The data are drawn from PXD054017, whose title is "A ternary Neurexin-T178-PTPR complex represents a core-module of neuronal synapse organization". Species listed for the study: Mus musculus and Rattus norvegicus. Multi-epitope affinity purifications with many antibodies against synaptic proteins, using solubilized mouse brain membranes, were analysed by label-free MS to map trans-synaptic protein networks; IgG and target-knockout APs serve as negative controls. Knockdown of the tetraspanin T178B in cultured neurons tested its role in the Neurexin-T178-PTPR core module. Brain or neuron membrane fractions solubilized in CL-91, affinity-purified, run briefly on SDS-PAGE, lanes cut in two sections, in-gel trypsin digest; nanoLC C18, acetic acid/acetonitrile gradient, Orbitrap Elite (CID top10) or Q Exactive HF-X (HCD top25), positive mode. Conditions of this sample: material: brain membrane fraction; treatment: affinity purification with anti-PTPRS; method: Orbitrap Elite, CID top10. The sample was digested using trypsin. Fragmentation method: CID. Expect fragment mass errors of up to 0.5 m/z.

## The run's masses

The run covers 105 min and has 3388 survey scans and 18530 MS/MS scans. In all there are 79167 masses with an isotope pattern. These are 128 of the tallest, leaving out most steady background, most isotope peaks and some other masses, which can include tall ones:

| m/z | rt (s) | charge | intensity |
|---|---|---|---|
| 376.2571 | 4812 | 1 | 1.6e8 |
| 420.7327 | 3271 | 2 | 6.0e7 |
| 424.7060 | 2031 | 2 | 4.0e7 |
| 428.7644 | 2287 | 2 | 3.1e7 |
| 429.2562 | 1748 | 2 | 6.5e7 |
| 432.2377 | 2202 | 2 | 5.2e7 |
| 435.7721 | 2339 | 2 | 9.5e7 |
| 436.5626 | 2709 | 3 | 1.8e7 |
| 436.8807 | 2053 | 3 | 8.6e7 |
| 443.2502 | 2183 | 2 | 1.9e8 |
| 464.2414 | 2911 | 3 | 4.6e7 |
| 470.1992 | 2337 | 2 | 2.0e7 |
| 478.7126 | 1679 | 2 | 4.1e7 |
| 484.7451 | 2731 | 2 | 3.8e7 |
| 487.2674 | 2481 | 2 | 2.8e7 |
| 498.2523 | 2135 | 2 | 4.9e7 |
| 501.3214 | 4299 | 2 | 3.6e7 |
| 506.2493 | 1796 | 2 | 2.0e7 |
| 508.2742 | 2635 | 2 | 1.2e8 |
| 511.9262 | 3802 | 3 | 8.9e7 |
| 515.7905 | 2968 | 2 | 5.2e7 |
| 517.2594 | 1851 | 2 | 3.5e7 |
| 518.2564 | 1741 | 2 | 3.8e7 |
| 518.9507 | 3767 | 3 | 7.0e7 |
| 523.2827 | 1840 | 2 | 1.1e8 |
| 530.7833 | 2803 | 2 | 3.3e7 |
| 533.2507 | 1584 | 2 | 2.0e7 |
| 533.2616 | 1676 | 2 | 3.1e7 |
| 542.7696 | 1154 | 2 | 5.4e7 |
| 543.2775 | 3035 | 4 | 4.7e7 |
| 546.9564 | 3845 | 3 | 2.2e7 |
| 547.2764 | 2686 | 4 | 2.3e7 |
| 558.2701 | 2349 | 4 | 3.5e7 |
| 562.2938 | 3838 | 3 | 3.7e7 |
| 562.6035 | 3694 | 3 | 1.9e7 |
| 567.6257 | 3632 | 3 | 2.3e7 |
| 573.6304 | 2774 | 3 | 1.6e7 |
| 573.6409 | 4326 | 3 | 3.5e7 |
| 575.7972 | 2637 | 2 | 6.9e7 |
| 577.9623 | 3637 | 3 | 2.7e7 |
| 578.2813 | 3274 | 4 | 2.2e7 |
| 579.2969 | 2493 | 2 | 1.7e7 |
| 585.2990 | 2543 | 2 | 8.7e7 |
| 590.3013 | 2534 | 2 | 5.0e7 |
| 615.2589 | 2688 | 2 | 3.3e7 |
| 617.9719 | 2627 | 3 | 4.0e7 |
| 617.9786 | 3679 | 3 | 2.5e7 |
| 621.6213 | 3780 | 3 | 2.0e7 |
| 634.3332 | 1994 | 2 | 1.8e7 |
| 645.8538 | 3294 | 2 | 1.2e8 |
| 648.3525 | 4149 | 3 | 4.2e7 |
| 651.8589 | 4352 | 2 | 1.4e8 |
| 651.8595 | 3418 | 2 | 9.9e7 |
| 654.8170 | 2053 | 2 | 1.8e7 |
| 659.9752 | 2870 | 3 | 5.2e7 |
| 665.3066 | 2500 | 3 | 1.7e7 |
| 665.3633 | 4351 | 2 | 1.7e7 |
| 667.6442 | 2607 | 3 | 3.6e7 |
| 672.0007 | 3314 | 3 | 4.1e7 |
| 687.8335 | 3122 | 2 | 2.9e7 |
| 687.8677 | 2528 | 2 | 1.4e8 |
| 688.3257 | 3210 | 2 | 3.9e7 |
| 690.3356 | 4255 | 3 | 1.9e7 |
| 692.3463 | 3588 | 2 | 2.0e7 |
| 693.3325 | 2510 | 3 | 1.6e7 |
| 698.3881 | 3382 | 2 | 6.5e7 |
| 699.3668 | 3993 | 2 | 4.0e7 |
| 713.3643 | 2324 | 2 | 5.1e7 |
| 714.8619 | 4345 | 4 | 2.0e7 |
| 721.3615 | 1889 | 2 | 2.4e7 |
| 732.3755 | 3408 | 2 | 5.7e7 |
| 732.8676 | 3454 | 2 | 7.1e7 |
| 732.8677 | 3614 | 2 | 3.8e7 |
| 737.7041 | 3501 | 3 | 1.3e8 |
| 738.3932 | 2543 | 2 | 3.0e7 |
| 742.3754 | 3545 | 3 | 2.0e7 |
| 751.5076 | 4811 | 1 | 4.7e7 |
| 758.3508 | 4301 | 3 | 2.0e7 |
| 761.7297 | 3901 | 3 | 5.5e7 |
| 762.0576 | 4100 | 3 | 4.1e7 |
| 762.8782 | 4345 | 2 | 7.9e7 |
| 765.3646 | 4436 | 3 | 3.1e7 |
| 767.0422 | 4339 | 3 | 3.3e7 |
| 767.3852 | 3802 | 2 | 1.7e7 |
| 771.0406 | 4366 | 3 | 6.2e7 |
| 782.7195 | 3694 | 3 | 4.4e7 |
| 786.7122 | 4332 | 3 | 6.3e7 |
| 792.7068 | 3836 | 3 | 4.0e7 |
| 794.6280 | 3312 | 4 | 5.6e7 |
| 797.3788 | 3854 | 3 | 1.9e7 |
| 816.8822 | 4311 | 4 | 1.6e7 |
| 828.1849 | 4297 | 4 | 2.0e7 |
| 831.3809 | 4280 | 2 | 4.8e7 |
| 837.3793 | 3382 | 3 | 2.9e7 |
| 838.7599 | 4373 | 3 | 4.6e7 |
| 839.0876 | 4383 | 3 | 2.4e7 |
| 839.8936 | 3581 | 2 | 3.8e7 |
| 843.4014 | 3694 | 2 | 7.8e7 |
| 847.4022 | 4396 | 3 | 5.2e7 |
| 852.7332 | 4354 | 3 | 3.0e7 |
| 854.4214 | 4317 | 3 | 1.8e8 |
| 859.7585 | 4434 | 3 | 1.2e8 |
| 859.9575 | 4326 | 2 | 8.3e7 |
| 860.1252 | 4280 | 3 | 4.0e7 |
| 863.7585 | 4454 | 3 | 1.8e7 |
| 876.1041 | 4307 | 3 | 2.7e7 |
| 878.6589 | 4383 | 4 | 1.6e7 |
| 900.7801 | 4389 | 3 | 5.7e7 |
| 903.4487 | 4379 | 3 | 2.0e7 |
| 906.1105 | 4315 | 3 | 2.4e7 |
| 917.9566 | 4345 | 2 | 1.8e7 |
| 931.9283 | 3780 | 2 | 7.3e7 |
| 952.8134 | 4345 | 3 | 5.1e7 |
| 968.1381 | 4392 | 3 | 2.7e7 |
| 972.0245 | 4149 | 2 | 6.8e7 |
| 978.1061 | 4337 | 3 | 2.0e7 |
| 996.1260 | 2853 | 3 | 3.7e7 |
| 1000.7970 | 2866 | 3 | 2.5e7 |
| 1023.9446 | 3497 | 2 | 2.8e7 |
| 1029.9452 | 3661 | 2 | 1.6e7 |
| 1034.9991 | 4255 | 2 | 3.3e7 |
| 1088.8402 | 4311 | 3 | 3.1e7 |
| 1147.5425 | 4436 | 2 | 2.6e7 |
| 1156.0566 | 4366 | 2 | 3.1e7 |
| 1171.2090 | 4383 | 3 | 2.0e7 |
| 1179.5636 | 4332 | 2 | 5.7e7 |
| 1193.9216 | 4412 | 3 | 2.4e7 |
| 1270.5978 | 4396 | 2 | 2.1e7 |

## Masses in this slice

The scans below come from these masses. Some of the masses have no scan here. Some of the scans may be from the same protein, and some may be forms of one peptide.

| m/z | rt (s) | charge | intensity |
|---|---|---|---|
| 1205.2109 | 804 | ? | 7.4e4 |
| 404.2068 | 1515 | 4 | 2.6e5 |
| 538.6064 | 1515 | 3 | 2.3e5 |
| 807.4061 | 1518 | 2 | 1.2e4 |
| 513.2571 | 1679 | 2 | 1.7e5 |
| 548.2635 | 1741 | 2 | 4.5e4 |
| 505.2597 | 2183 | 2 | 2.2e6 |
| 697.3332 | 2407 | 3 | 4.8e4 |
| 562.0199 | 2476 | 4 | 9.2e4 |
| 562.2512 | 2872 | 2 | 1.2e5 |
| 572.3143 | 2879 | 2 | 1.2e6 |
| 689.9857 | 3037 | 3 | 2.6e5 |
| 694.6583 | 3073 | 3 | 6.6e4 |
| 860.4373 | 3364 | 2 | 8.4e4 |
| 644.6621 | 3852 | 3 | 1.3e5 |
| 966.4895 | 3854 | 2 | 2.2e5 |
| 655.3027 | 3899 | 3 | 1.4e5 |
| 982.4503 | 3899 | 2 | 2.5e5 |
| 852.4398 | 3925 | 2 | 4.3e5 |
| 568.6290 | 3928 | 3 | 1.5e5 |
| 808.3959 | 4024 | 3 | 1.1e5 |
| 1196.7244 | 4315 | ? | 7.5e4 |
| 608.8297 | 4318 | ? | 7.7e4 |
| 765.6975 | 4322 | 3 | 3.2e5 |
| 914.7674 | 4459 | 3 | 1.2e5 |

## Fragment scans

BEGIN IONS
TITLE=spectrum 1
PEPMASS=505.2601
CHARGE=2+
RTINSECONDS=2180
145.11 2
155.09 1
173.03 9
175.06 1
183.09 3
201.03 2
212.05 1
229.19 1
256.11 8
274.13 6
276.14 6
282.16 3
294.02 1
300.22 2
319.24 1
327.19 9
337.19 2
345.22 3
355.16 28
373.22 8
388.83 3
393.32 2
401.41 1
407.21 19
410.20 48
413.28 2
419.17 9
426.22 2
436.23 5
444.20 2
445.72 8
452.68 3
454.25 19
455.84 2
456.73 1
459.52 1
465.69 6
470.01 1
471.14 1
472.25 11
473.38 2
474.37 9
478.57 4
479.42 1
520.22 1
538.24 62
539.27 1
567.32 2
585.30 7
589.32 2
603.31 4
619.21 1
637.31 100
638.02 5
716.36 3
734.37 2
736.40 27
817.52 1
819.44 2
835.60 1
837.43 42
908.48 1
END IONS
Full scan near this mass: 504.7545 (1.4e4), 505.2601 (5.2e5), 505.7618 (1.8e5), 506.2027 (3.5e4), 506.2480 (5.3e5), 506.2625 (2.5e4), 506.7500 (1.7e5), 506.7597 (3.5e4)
Candidate: TATVVMMTR (0.99)
Source protein: Receptor-type tyrosine-protein phosphatase F (Ptprf, A2A8L5, Mus musculus)
Annotated peaks: a2 at 145.11 | b2 at 173.03 | b3-H2O at 256.11 | b3 at 274.13 | y2 at 276.14 | a4 at 345.22 | b4-H2O at 355.16 | b4 at 373.22 | y3 at 407.21 | y7-H2O 2+ at 410.20 | y7 2+ at 419.17 | a5 at 444.20 | y8-H2O 2+ at 445.72 | b5-H2O at 454.25 | b5 at 472.25 | b5 13C at 473.38 | y4 at 538.24 | y4 13C at 539.27 | b6-H2O at 585.30 | b6 at 603.31 | y5 at 637.31 | b7-H2O at 716.36 | y6 at 736.40 | y7 at 837.43

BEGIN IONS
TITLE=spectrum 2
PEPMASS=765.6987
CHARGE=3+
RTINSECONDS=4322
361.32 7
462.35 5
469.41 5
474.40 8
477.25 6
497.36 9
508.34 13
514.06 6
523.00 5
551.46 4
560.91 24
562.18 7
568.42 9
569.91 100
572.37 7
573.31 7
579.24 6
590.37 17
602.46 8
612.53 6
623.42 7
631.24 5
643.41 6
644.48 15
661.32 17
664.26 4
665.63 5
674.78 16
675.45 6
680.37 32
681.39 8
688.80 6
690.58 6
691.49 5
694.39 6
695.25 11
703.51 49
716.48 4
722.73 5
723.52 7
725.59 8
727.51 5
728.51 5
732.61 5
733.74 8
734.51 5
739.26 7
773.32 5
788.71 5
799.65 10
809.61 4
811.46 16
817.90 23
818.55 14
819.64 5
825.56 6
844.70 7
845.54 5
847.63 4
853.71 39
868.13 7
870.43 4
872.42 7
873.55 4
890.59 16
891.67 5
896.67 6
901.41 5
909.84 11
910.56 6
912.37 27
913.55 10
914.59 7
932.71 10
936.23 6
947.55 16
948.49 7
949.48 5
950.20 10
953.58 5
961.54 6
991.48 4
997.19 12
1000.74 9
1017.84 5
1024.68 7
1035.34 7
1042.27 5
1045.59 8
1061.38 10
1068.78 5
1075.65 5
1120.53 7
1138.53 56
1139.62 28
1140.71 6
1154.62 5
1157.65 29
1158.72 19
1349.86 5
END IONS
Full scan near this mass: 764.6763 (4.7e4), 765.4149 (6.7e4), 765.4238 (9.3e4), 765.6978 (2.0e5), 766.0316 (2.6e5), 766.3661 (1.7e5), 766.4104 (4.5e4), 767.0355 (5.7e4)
Candidate: QNAYIATQGPLPETMGDFWR (0.99)
Source protein: Receptor-type tyrosine-protein phosphatase F (Ptprf, A2A8L5, Mus musculus)
Annotated peaks: y2 at 361.32 | b9 2+ at 474.40 | b4 at 477.25 | y3 at 508.34 | y9 2+ at 569.91 | b5-H2O at 572.37 | b5-NH3 at 573.31 | b5 at 590.37 | y4 at 623.42 | b6-H2O at 643.41 | b6 at 661.32 | y11 2+ at 674.78 | y5 at 680.37 | y5 13C at 681.39 | y12 2+ at 703.51 | b15-H2O 2+ at 799.65 | y6 at 811.46 | y14 2+ at 817.90 | y15 2+ at 853.71 | b8 at 890.59 | b8 13C at 891.67 | y16 2+ at 909.84 | y7 at 912.37 | y7 13C at 913.55 | b9 at 947.55 | b9 13C at 948.49 | b19 2+ at 1061.38 | y9-H2O at 1120.53 | y9 at 1138.53 | y9 13C at 1139.62 | b11 at 1157.65 | b11 13C at 1158.72

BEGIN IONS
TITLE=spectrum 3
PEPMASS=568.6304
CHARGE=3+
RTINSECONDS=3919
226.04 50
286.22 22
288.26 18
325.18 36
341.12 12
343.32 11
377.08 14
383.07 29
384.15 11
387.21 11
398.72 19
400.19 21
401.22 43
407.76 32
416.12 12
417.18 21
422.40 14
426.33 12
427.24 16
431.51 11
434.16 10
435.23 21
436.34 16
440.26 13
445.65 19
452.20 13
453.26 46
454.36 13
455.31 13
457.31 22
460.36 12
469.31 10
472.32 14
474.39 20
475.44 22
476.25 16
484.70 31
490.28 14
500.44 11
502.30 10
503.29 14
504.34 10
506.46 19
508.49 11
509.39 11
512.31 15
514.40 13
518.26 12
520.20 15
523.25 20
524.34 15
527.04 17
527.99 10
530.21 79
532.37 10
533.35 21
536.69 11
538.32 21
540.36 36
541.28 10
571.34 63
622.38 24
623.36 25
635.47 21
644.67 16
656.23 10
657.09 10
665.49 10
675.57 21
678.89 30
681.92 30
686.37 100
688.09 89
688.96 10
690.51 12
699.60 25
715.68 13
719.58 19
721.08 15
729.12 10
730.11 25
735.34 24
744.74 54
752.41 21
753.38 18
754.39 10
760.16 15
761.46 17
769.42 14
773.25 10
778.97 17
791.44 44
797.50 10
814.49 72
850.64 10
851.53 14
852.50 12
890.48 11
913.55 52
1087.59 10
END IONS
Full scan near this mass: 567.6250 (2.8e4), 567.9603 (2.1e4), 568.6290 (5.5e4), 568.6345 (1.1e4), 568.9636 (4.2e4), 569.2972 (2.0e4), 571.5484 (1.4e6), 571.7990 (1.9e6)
Candidate: FSLSMPQVQDPSLVR (0.98)
Source protein: Receptor-type tyrosine-protein phosphatase F (Ptprf, A2A8L5, Mus musculus)
Annotated peaks: y3 or b7-H2O 2+ at 387.21 | y7 2+ at 407.76 | b4 at 435.23 | y8 2+ or y4-NH3 at 457.31 | y4 at 474.39 | y5 at 571.34 | y11 2+ at 635.47 | y12 2+ at 678.89 | y6 at 686.37 | y13 2+ at 735.34 | y14 2+ at 778.97 | b7 at 791.44 | y7 at 814.49 | b8 at 890.48 | y8 at 913.55

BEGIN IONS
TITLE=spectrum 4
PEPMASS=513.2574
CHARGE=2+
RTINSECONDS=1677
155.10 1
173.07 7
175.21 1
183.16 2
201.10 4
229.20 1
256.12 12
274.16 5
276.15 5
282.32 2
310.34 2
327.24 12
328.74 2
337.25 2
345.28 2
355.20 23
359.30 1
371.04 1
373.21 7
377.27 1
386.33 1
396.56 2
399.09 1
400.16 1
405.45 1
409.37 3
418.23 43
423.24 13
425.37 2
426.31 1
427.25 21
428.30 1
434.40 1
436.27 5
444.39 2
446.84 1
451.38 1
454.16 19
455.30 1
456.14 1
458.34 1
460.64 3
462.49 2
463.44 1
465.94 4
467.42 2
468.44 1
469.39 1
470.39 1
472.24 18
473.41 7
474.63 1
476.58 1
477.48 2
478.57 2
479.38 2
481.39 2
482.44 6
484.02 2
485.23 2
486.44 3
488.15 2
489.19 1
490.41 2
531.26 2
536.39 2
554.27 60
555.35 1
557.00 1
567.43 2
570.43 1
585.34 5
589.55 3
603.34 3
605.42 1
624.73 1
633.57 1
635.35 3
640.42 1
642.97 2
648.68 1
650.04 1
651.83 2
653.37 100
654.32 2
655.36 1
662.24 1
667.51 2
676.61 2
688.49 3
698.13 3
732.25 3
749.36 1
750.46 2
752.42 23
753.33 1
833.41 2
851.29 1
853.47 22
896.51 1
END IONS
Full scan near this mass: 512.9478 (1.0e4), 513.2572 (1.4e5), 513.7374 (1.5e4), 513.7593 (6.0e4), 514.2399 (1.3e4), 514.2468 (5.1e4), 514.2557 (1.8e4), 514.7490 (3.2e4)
Against scan 1, the neutral mass is about 15.99 Da heavier. The peaks in common include that scan's b2, b3, b4, b5, b6 and y2. Shifted by that mass: scan 1's y3 to 423.24, y4 to 554.27, y5 to 653.37, y6 to 752.42, y7 to 853.47.
Candidate: TATVVMM[Oxidation]TR (0.99)
Source protein: Receptor-type tyrosine-protein phosphatase F (Ptprf, A2A8L5, Mus musculus)
Annotated peaks: b2 at 173.07 | b3-H2O at 256.12 | b3 at 274.16 | y2 at 276.15 | y5 2+ at 327.24 | b4-H2O at 355.20 | b4 at 373.21 | y7-H2O 2+ at 418.23 | y3 at 423.24 | y7 2+ at 427.25 | a5 at 444.39 | b5 at 472.24 | b5 13C at 473.41 | y4 at 554.27 | y4 13C at 555.35 | b6-H2O at 585.34 | b6 at 603.34 | y5-H2O at 635.35 | y5 at 653.37 | y5 13C at 654.32 | b7 at 750.46 | y6 at 752.42 | y6 13C at 753.33 | y7 at 853.47

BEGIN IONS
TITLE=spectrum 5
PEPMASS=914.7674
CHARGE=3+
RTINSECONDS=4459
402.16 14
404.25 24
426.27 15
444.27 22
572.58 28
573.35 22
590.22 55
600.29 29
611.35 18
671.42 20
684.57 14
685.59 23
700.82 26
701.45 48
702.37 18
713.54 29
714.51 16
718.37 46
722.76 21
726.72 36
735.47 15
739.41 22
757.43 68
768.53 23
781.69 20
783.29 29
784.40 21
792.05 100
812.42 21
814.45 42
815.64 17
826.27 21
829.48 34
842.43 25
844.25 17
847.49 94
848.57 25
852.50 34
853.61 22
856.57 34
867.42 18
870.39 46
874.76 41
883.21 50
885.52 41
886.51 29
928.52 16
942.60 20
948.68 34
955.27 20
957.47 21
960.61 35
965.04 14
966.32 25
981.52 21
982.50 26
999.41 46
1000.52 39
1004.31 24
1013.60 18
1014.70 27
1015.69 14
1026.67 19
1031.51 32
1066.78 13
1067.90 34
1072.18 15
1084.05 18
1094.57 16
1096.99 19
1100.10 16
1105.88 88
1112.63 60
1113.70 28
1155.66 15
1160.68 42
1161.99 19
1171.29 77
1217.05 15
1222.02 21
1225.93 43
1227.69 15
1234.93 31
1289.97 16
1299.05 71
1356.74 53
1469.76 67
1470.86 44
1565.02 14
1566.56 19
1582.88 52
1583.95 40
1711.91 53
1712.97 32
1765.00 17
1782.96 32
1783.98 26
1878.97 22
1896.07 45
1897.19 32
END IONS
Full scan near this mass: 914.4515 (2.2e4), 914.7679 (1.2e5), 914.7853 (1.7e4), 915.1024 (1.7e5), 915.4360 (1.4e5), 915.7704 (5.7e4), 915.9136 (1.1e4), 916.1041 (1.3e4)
Candidate: WNTPEELELDELLEAIEQGEEKQ (0.99)
Source protein: Receptor-type tyrosine-protein phosphatase F (Ptprf, A2A8L5, Mus musculus)
Annotated peaks: b3 at 402.16 | y3 at 404.25 | b5-NH3 at 611.35 | y6 at 718.37 | b12 2+ at 735.47 | b6-H2O at 739.41 | b6 at 757.43 | b13 2+ at 792.05 | y7 at 847.49 | y7 13C at 848.57 | b7-H2O at 852.50 | b7-H2O 13C at 853.61 | b14 2+ at 856.57 | b7 at 870.39 | b15-H2O 2+ at 883.21 | y8-H2O at 942.60 | b16 2+ at 948.68 | y8 at 960.61 | b8-H2O at 981.52 | b8-NH3 at 982.50 | b8 at 999.41 | b17-H2O 2+ at 1004.31 | y9 at 1031.51 | b9-H2O at 1094.57 | b19 2+ at 1105.88 | b9 at 1112.63 | b9 13C at 1113.70 | y10 at 1160.68 | y20 2+ at 1171.29 | y21 2+ at 1222.02 | b10 at 1227.69 | b21 2+ at 1234.93 | b22 2+ at 1299.05 | b11 at 1356.74 | b12 at 1469.76 | b12 13C at 1470.86 | b13 at 1582.88 | b13 13C at 1583.95 | b14 at 1711.91 | b14 13C at 1712.97 | b15 at 1782.96 | b15 13C at 1783.98 | b16-NH3 at 1878.97 | b16 at 1896.07 | b16 13C at 1897.19

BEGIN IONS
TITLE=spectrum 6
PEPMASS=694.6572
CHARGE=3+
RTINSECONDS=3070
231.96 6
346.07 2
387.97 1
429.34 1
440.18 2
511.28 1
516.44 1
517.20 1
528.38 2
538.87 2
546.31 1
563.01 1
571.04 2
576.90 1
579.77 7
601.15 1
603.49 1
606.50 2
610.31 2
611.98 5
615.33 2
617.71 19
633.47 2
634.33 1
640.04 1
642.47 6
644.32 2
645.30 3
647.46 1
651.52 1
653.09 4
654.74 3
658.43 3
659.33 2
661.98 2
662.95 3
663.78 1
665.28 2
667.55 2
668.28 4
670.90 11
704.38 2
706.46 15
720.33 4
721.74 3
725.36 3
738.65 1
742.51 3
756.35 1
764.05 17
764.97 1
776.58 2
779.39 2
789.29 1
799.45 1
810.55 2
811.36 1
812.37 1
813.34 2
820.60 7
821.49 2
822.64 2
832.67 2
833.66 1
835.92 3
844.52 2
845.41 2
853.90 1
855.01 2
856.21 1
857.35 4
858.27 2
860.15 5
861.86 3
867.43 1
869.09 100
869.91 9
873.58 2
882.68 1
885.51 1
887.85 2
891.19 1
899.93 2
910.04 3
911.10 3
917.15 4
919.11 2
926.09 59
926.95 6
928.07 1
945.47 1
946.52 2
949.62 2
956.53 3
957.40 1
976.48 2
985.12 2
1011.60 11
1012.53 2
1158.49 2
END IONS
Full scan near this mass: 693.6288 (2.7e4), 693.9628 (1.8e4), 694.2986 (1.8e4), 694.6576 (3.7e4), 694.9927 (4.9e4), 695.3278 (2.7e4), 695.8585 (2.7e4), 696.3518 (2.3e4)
Candidate: AC[Carbamidomethyl]NPLDAGPMVVHC[Propionamide]SAGVGR (0.70); or another sequence or form (0.30)
Source protein: Receptor-type tyrosine-protein phosphatase F (Ptprf, A2A8L5, Mus musculus), if the peptide is right
Annotated peaks: b3 at 346.07 | y18 3+ at 617.71 | y12 2+ at 642.47 | y13 2+ at 670.90 | y14 2+ at 706.46 | y7 at 720.33 | y15 2+ at 764.05 | y16 2+ at 820.60 | y8 at 857.35 | y8 13C at 858.27 | y17 2+ at 869.09 | y18 2+ or b18 2+ at 926.09 | y9 at 956.53 | y9 13C at 957.40

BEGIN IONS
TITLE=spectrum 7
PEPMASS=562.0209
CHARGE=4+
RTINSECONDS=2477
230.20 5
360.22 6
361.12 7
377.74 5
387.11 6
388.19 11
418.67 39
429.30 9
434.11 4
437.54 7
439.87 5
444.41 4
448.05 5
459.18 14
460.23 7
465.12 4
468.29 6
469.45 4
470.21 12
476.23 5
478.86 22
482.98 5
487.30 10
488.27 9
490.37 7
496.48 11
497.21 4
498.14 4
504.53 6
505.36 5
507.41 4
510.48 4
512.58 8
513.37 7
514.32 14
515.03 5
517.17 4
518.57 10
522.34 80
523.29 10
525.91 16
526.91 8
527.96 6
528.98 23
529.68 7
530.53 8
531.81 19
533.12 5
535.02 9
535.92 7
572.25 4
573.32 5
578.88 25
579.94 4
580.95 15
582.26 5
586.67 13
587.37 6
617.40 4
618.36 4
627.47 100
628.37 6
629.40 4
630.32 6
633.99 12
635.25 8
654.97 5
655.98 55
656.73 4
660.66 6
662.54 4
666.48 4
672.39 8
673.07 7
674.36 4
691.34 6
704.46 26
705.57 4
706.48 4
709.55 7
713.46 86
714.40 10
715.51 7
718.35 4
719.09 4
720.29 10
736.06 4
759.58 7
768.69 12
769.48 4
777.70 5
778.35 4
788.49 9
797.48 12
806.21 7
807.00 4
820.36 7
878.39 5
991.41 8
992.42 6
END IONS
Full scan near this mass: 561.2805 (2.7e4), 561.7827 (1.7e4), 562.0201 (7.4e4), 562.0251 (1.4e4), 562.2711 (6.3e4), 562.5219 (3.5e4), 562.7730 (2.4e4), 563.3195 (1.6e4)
Candidate: TKEQFGQ[Deamidated]DGPITVHC[Carbamidomethyl]SAGVGR (0.55); or TKEQ[Deamidated]FGQDGPITVHC[Carbamidomethyl]SAGVGR (0.35)
Too few site-determining ions to place the modification firmly.
Source protein: Receptor-type tyrosine-protein phosphatase F (Ptprf, A2A8L5, Mus musculus)
Annotated peaks for the leading candidate: y4 at 388.19 | y12 3+ at 418.67 | y5 at 459.18 | b4 at 487.30 | y10 2+ at 522.34 | y11 2+ at 578.88 | y12 2+ at 627.47 | y13 2+ at 655.98 | b6 at 691.34 | y14-H2O 2+ at 704.46 | y14 2+ at 713.46 | y16-H2O 2+ at 797.48 | b7 at 820.36

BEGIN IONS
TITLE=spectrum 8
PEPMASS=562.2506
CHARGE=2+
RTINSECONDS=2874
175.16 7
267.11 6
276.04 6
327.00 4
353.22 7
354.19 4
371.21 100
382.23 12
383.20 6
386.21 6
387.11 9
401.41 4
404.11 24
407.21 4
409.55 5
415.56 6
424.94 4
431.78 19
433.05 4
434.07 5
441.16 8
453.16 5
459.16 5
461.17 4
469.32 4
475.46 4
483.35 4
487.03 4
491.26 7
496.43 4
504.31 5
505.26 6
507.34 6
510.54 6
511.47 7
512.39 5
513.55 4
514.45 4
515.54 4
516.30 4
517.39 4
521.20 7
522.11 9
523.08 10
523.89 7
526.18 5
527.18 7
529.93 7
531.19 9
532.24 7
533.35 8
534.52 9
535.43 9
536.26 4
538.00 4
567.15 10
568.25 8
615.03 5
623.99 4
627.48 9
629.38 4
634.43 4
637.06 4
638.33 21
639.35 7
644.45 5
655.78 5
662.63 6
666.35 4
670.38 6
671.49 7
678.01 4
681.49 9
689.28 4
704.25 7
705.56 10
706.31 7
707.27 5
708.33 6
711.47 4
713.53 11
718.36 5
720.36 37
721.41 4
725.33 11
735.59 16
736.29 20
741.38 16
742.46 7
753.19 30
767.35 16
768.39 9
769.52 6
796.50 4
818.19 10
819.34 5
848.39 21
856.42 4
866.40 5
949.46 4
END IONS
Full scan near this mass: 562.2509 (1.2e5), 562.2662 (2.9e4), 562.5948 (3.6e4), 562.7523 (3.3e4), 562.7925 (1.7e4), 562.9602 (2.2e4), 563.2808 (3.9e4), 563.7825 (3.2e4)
Candidate: C[Carbamidomethyl]DQYWPVR (0.98)
Source protein: Receptor-type tyrosine-protein phosphatase F (Ptprf, A2A8L5, Mus musculus)
Annotated peaks: y1 at 175.16 | b2 at 276.04 | y3-H2O at 353.22 | y3 at 371.21 | b3-NH3 at 387.11 | b3 at 404.11 | b4 at 567.15 | y5 at 720.36 | y5 13C at 721.41 | b5-NH3 at 736.29 | b5 at 753.19 | y6 at 848.39

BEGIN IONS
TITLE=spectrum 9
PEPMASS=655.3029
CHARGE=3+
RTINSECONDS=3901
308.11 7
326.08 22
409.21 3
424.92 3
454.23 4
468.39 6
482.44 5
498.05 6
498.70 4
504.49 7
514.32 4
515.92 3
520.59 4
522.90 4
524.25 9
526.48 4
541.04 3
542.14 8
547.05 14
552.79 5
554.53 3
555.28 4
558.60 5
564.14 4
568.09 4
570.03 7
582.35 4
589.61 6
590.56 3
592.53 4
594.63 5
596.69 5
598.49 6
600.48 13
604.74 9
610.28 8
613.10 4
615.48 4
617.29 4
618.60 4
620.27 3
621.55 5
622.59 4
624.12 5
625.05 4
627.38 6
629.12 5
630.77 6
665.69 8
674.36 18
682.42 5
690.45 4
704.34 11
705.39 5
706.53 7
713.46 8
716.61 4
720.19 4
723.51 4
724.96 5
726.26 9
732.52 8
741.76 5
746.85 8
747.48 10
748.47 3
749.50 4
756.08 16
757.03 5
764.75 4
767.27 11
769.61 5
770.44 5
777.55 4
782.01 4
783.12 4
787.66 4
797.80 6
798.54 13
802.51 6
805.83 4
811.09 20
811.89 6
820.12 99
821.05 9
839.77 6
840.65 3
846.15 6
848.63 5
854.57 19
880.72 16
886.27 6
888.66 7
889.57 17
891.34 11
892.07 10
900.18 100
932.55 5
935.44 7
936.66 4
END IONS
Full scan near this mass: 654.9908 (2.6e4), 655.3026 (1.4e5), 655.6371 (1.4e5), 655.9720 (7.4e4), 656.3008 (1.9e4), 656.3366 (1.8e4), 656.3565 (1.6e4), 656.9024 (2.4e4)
Candidate: GFYNRPLSPDLSYQC[Carbamidomethyl]F (0.99)
Source protein: Receptor-type tyrosine-protein phosphatase F (Ptprf, A2A8L5, Mus musculus)
Annotated peaks: y2 at 326.08 | a5 at 610.28 | y4 at 617.29 | b12 2+ at 674.36 | y5 at 704.34 | y5 13C at 705.39 | b13-H2O 2+ at 746.85 | b13 2+ at 756.08 | b14-H2O 2+ at 811.09 | b14 2+ at 820.12 | y14 2+ at 880.72 | b15 2+ at 900.18 | b8 at 935.44

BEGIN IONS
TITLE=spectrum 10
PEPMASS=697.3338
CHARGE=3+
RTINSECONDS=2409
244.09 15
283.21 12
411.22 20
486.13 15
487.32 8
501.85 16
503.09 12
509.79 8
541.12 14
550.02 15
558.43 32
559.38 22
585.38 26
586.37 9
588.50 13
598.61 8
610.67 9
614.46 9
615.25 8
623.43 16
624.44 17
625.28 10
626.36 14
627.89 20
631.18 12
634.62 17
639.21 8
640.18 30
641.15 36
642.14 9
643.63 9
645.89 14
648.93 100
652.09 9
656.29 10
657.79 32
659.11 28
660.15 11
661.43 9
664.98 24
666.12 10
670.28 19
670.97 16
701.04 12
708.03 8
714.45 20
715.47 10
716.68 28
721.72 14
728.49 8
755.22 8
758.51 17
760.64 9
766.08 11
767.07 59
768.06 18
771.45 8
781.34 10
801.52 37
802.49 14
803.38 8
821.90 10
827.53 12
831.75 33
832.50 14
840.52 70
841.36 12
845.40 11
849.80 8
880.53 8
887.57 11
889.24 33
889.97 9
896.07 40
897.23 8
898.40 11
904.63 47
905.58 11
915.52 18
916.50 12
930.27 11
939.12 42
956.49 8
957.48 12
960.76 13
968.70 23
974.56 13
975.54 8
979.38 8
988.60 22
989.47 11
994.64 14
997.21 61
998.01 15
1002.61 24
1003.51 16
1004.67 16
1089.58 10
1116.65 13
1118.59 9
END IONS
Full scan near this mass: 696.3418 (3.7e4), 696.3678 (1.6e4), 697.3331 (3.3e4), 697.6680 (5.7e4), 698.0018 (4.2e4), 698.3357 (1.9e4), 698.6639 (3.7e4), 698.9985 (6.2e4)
Candidate: PGQQFTWENSNSEVNKPK (0.99)
Source protein: Receptor-type tyrosine-protein phosphatase F (Ptprf, A2A8L5, Mus musculus)
Annotated peaks: b3 at 283.21 | b4 at 411.22 | y9 2+ at 501.85 | b5 at 558.43 | y5 at 585.38 | y5 13C at 586.37 | b10 2+ at 588.50 | y11 2+ at 623.43 | y6 at 714.45 | y6 13C at 715.47 | y13 2+ at 767.07 | y7 at 801.52 | y7 13C at 802.49 | y14 2+ at 840.52 | b7 at 845.40 | y15 2+ at 904.63 | y8 at 915.52 | y8 13C at 916.50 | b8-H2O at 956.49 | b8-NH3 at 957.48 | y16 2+ at 968.70 | b8 at 974.56 | b8 13C at 975.54 | y17 2+ at 997.21 | y9 at 1002.61 | y9 13C at 1003.51 | y10 at 1116.65

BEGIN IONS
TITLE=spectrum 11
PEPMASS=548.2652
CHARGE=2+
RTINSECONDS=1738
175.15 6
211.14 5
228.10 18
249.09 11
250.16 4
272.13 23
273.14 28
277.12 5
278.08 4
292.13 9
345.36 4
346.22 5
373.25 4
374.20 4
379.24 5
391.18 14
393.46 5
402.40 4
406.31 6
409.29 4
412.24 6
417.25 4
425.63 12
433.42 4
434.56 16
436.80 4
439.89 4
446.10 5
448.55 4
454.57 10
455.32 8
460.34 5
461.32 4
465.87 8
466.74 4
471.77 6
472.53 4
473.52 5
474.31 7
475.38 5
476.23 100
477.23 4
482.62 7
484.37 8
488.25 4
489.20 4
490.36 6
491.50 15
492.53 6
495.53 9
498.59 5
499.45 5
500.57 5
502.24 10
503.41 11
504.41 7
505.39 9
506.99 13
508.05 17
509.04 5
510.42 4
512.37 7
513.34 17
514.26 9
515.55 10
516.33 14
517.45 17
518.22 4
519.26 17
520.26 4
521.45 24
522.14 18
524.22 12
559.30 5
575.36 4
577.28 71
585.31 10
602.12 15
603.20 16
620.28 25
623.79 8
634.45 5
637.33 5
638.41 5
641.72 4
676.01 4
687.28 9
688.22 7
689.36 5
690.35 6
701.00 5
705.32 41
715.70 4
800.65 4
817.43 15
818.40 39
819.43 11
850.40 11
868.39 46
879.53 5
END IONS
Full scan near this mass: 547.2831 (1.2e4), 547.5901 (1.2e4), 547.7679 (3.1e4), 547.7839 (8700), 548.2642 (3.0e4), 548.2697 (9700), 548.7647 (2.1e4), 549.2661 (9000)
Candidate: LNYQTPGM[Oxidation]R (0.99)
Source protein: Receptor-type tyrosine-protein phosphatase F (Ptprf, A2A8L5, Mus musculus)
Annotated peaks: y1 at 175.15 | b2-NH3 at 211.14 | b2 at 228.10 | b3-H2O at 373.25 | y3 at 379.24 | b3 at 391.18 | y4 at 476.23 | y4 13C at 477.23 | b4-NH3 at 502.24 | b4 at 519.26 | b4 13C at 520.26 | y5-H2O at 559.30 | y5 at 577.28 | b5-NH3 at 603.20 | b5 at 620.28 | y6-H2O at 687.28 | y6 at 705.32 | y7-H2O at 850.40 | y7 at 868.39

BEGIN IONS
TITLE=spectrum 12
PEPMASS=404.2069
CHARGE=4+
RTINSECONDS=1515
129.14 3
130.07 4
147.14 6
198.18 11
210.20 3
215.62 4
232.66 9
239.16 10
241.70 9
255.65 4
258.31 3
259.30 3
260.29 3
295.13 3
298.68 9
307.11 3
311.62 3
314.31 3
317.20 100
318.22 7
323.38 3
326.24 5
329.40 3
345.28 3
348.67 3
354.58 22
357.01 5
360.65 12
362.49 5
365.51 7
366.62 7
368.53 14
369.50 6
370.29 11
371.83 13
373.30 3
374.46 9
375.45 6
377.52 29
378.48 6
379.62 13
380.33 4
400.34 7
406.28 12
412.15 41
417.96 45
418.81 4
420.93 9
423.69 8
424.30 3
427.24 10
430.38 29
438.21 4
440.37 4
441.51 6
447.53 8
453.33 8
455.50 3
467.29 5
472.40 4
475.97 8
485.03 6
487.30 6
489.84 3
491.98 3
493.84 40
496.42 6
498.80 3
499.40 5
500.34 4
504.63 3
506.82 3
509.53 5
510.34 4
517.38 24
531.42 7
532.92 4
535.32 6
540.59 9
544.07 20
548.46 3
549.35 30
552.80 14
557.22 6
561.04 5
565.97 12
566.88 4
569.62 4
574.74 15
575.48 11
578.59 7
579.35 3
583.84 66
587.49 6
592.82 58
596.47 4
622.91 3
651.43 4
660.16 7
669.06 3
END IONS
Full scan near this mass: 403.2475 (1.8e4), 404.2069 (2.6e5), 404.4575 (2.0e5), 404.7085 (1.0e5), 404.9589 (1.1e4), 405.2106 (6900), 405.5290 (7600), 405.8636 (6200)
Candidate: THSPSSKDEQSIGLK (0.99)
Source protein: Receptor-type tyrosine-protein phosphatase F (Ptprf, A2A8L5, Mus musculus)
Annotated peaks: y1 at 147.14 | b2 at 239.16 | y2 at 260.29 | y3 at 317.20 | b3 at 326.24 | b8 2+ at 420.93 | y4 at 430.38 | y5 at 517.38 | b10 2+ at 549.35 | y10 2+ at 552.80 | b11-H2O 2+ at 583.84 | b11 2+ at 592.82

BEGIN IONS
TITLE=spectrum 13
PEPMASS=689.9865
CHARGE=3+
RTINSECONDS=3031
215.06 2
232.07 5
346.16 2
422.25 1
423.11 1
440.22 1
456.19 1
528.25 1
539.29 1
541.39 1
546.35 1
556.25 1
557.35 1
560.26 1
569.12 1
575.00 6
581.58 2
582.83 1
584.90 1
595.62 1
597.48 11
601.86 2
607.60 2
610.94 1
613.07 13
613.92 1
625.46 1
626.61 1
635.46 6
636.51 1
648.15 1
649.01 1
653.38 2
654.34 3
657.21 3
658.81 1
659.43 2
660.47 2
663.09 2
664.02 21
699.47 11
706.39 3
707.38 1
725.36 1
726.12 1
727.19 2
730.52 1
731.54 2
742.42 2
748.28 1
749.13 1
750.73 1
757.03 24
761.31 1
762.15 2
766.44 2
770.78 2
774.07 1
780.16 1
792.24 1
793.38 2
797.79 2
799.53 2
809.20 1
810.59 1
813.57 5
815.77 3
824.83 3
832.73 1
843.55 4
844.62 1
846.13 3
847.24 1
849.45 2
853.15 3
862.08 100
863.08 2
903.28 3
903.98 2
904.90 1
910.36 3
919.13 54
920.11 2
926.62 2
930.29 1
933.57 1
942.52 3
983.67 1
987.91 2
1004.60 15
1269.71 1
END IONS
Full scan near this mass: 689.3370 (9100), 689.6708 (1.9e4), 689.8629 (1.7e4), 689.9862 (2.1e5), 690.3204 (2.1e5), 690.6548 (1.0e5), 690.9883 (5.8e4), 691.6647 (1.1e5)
Candidate: AC[Carbamidomethyl]NPLDAGPMVVHC[Carbamidomethyl]SAGVGR (0.99)
Source protein: Receptor-type tyrosine-protein phosphatase F (Ptprf, A2A8L5, Mus musculus)
Annotated peaks: y18 3+ or b12 2+ at 613.07 | y12 2+ at 635.46 | b6-NH3 at 654.34 | y13 2+ at 664.02 | y14 2+ at 699.47 | y7 at 706.39 | y7 13C at 707.38 | b7 at 742.42 | y15 2+ at 757.03 | y16 2+ at 813.57 | y8 at 843.55 | y8 13C at 844.62 | y17-H2O 2+ at 853.15 | y17 2+ at 862.08 | y18 2+ or b18 2+ at 919.13 | y9 at 942.52

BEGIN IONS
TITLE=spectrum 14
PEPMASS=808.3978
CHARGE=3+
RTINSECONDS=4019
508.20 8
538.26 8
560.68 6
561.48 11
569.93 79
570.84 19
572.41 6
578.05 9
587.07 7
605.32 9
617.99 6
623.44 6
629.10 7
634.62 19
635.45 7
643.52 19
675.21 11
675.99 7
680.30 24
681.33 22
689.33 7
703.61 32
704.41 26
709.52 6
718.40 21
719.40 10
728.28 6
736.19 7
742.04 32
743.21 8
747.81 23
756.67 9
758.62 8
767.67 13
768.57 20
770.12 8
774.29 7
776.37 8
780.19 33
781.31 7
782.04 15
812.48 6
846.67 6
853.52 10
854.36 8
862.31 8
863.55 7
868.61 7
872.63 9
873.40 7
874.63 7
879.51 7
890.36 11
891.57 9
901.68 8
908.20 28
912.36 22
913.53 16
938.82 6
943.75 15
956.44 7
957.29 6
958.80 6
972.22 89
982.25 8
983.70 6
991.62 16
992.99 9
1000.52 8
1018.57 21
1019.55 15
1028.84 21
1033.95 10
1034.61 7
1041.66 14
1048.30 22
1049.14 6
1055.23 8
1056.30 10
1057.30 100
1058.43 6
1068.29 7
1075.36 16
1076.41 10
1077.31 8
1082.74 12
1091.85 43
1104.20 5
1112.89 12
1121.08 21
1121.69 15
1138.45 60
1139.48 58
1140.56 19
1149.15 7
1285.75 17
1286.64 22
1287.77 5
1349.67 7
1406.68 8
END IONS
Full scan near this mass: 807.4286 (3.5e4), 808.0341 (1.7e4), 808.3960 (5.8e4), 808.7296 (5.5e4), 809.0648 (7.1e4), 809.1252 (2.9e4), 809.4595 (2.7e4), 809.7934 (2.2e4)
Against scan 2, this peptide measures about 128.10 Da heavier. Recurring here: scan 2's y3, y5, y7, y9, y9 2+, y12 2+ and y15 2+. Shifted by that mass, divided by the ion's charge: that scan's b4 to 605.32 (b5 here), b5 to 718.40 (b6 here), b8 to 1018.57 (b9 here), b9 2+ to 538.26 (b10 2+ here), b11 to 1285.75 (b12 here).
Candidate: KQNAYIATQGPLPETMGDFWR (0.99)
Source protein: Receptor-type tyrosine-protein phosphatase F (Ptprf, A2A8L5, Mus musculus)
Annotated peaks: y3 at 508.20 | b10 2+ at 538.26 | y9 2+ at 569.93 | b5 at 605.32 | b12 2+ at 643.52 | y5 at 680.30 | y12 2+ at 703.61 | b6 at 718.40 | b6 13C at 719.40 | b14 2+ at 756.67 | y13 2+ at 767.67 | y15 2+ at 853.52 | b16 2+ at 872.63 | b8 at 890.36 | y7 at 912.36 | y17 2+ at 991.62 | b9-H2O at 1000.52 | b9 at 1018.57 | b9 13C at 1019.55 | y9 at 1138.45 | b12 at 1285.75

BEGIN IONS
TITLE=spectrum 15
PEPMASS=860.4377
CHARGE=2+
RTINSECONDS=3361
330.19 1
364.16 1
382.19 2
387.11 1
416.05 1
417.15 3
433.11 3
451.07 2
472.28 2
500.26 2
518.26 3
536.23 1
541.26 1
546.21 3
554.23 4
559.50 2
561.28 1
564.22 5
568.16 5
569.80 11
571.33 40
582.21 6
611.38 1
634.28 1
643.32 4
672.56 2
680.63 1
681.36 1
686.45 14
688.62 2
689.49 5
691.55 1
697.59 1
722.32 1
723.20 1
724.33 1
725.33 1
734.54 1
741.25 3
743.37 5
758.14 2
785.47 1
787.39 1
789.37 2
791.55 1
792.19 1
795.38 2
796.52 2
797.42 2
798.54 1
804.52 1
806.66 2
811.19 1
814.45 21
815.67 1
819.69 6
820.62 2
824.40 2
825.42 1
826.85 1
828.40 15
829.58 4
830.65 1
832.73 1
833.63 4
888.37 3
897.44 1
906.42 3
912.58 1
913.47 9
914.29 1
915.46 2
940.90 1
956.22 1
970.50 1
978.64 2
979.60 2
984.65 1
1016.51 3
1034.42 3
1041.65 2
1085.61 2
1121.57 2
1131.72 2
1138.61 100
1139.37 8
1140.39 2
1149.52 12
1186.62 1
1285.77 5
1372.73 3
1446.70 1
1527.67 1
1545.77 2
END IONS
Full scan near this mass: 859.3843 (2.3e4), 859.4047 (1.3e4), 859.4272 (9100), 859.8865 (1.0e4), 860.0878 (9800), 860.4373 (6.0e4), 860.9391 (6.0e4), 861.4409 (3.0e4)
Against scan 3, this peptide measures about 15.99 Da heavier. Recurring here: that scan's y5, y6, y7 and y8. Shifted by that mass, divided by the ion's charge: that scan's b8 to 906.42, y11 2+ to 643.32, y13 2+ to 743.37.
Candidate: FSLSM[Oxidation]PQVQDPSLVR (0.99)
Source protein: Receptor-type tyrosine-protein phosphatase F (Ptprf, A2A8L5, Mus musculus)
Annotated peaks: b4-H2O at 417.15 | b5-H2O at 564.22 | y10 2+ at 569.80 | y5 at 571.33 | b5 at 582.21 | y11 2+ at 643.32 | y6 at 686.45 | y13 2+ at 743.37 | y7-H2O at 796.52 | y7 at 814.45 | b8-H2O at 888.37 | b8 at 906.42 | y8 at 913.47 | y8 13C at 914.29 | b9-H2O at 1016.51 | b9 at 1034.42 | y10 at 1138.61 | b10 at 1149.52 | y11 at 1285.77 | y12 at 1372.73 | b14 at 1545.77

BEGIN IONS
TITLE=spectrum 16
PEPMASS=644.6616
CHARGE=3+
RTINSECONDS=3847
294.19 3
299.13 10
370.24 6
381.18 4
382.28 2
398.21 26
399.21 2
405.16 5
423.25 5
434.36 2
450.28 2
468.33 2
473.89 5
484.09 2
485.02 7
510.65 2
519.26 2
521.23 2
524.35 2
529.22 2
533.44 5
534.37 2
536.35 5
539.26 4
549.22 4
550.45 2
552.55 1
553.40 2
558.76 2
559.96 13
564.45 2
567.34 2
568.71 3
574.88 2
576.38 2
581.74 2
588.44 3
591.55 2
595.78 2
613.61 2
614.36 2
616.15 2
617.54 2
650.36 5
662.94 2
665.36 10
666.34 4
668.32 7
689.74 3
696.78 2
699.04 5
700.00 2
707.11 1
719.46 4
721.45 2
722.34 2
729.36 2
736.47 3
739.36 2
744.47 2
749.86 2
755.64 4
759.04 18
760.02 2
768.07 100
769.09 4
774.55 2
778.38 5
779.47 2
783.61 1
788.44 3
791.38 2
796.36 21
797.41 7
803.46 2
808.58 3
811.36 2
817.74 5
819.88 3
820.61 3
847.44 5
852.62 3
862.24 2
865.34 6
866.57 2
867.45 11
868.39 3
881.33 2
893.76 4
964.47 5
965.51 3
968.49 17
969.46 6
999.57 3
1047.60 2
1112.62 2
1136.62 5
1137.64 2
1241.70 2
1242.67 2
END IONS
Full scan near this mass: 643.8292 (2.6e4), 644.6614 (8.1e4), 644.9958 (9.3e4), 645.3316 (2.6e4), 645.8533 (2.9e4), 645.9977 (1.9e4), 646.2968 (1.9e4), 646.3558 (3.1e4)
Candidate: LGQVPPGESVTAMELEFK (0.99)
Source protein: Receptor-type tyrosine-protein phosphatase F (Ptprf, A2A8L5, Mus musculus)
Annotated peaks: y2 at 294.19 | b3 at 299.13 | b4-NH3 at 381.18 | b4 at 398.21 | b4 13C at 399.21 | y3 at 423.25 | b11 2+ at 533.44 | y4 at 536.35 | b12-H2O 2+ at 559.96 | y5 at 665.36 | y5 13C at 666.34 | y13 2+ at 719.46 | y14-H2O 2+ at 759.04 | y14 2+ at 768.07 | y6 at 796.36 | y6 13C at 797.41 | b16 2+ at 819.88 | b9-H2O at 847.44 | y7 at 867.45 | y7 13C at 868.39 | b10 at 964.47 | b10 13C at 965.51 | y8 at 968.49 | y8 13C at 969.46 | b12 at 1136.62 | b12 13C at 1137.64

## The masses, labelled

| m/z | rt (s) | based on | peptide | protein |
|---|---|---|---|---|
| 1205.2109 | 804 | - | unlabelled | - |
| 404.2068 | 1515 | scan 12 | THSPSSKDEQSIGLK | Ptprf |
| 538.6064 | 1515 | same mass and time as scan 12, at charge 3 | THSPSSKDEQSIGLK | Ptprf |
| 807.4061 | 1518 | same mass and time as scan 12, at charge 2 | THSPSSKDEQSIGLK | Ptprf |
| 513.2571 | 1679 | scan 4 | TATVVMM[Oxidation]TR | Ptprf |
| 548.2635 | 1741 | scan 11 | LNYQTPGM[Oxidation]R | Ptprf |
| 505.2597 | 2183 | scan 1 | TATVVMMTR | Ptprf |
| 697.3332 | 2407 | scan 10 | PGQQFTWENSNSEVNKPK | Ptprf |
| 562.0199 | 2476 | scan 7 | TKEQFGQ[Deamidated]DGPITVHC[Carbamidomethyl]SAGVGR (site uncertain) | Ptprf |
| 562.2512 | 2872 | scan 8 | C[Carbamidomethyl]DQYWPVR | Ptprf |
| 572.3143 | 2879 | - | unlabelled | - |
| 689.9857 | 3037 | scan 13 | AC[Carbamidomethyl]NPLDAGPMVVHC[Carbamidomethyl]SAGVGR | Ptprf |
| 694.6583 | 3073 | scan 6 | AC[Carbamidomethyl]NPLDAGPMVVHC[Propionamide]SAGVGR (uncertain) | Ptprf, if the peptide is right |
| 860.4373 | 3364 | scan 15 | FSLSM[Oxidation]PQVQDPSLVR | Ptprf |
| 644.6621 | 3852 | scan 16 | LGQVPPGESVTAMELEFK | Ptprf |
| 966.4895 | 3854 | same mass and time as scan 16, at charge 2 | LGQVPPGESVTAMELEFK | Ptprf |
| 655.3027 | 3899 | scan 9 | GFYNRPLSPDLSYQC[Carbamidomethyl]F | Ptprf |
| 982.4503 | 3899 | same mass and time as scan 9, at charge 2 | GFYNRPLSPDLSYQC[Carbamidomethyl]F | Ptprf |
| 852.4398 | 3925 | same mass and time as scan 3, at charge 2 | FSLSMPQVQDPSLVR | Ptprf |
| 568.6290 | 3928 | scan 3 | FSLSMPQVQDPSLVR | Ptprf |
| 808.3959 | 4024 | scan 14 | KQNAYIATQGPLPETMGDFWR | Ptprf |
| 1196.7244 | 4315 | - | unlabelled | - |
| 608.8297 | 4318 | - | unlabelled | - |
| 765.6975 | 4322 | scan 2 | QNAYIATQGPLPETMGDFWR | Ptprf |
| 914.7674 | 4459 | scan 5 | WNTPEELELDELLEAIEQGEEKQ | Ptprf |

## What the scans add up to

- Scans 1, 2, 3, 4, 5, 7, 8, 9, 10, 11, 12, 13, 14, 15 and 16: 13 peptides of Receptor-type tyrosine-protein phosphatase F (Ptprf, A2A8L5, Mus musculus). These scans cover residues 1107-1121, 1142-1164, 1199-1214, 1280-1294, 1310-1318, 1352-1369, 1407-1427, 1434-1442, 1451-1458, 1526-1545, 1618-1635 and 1816-1836 of its 1898 residues. Scan 6 may belong here too.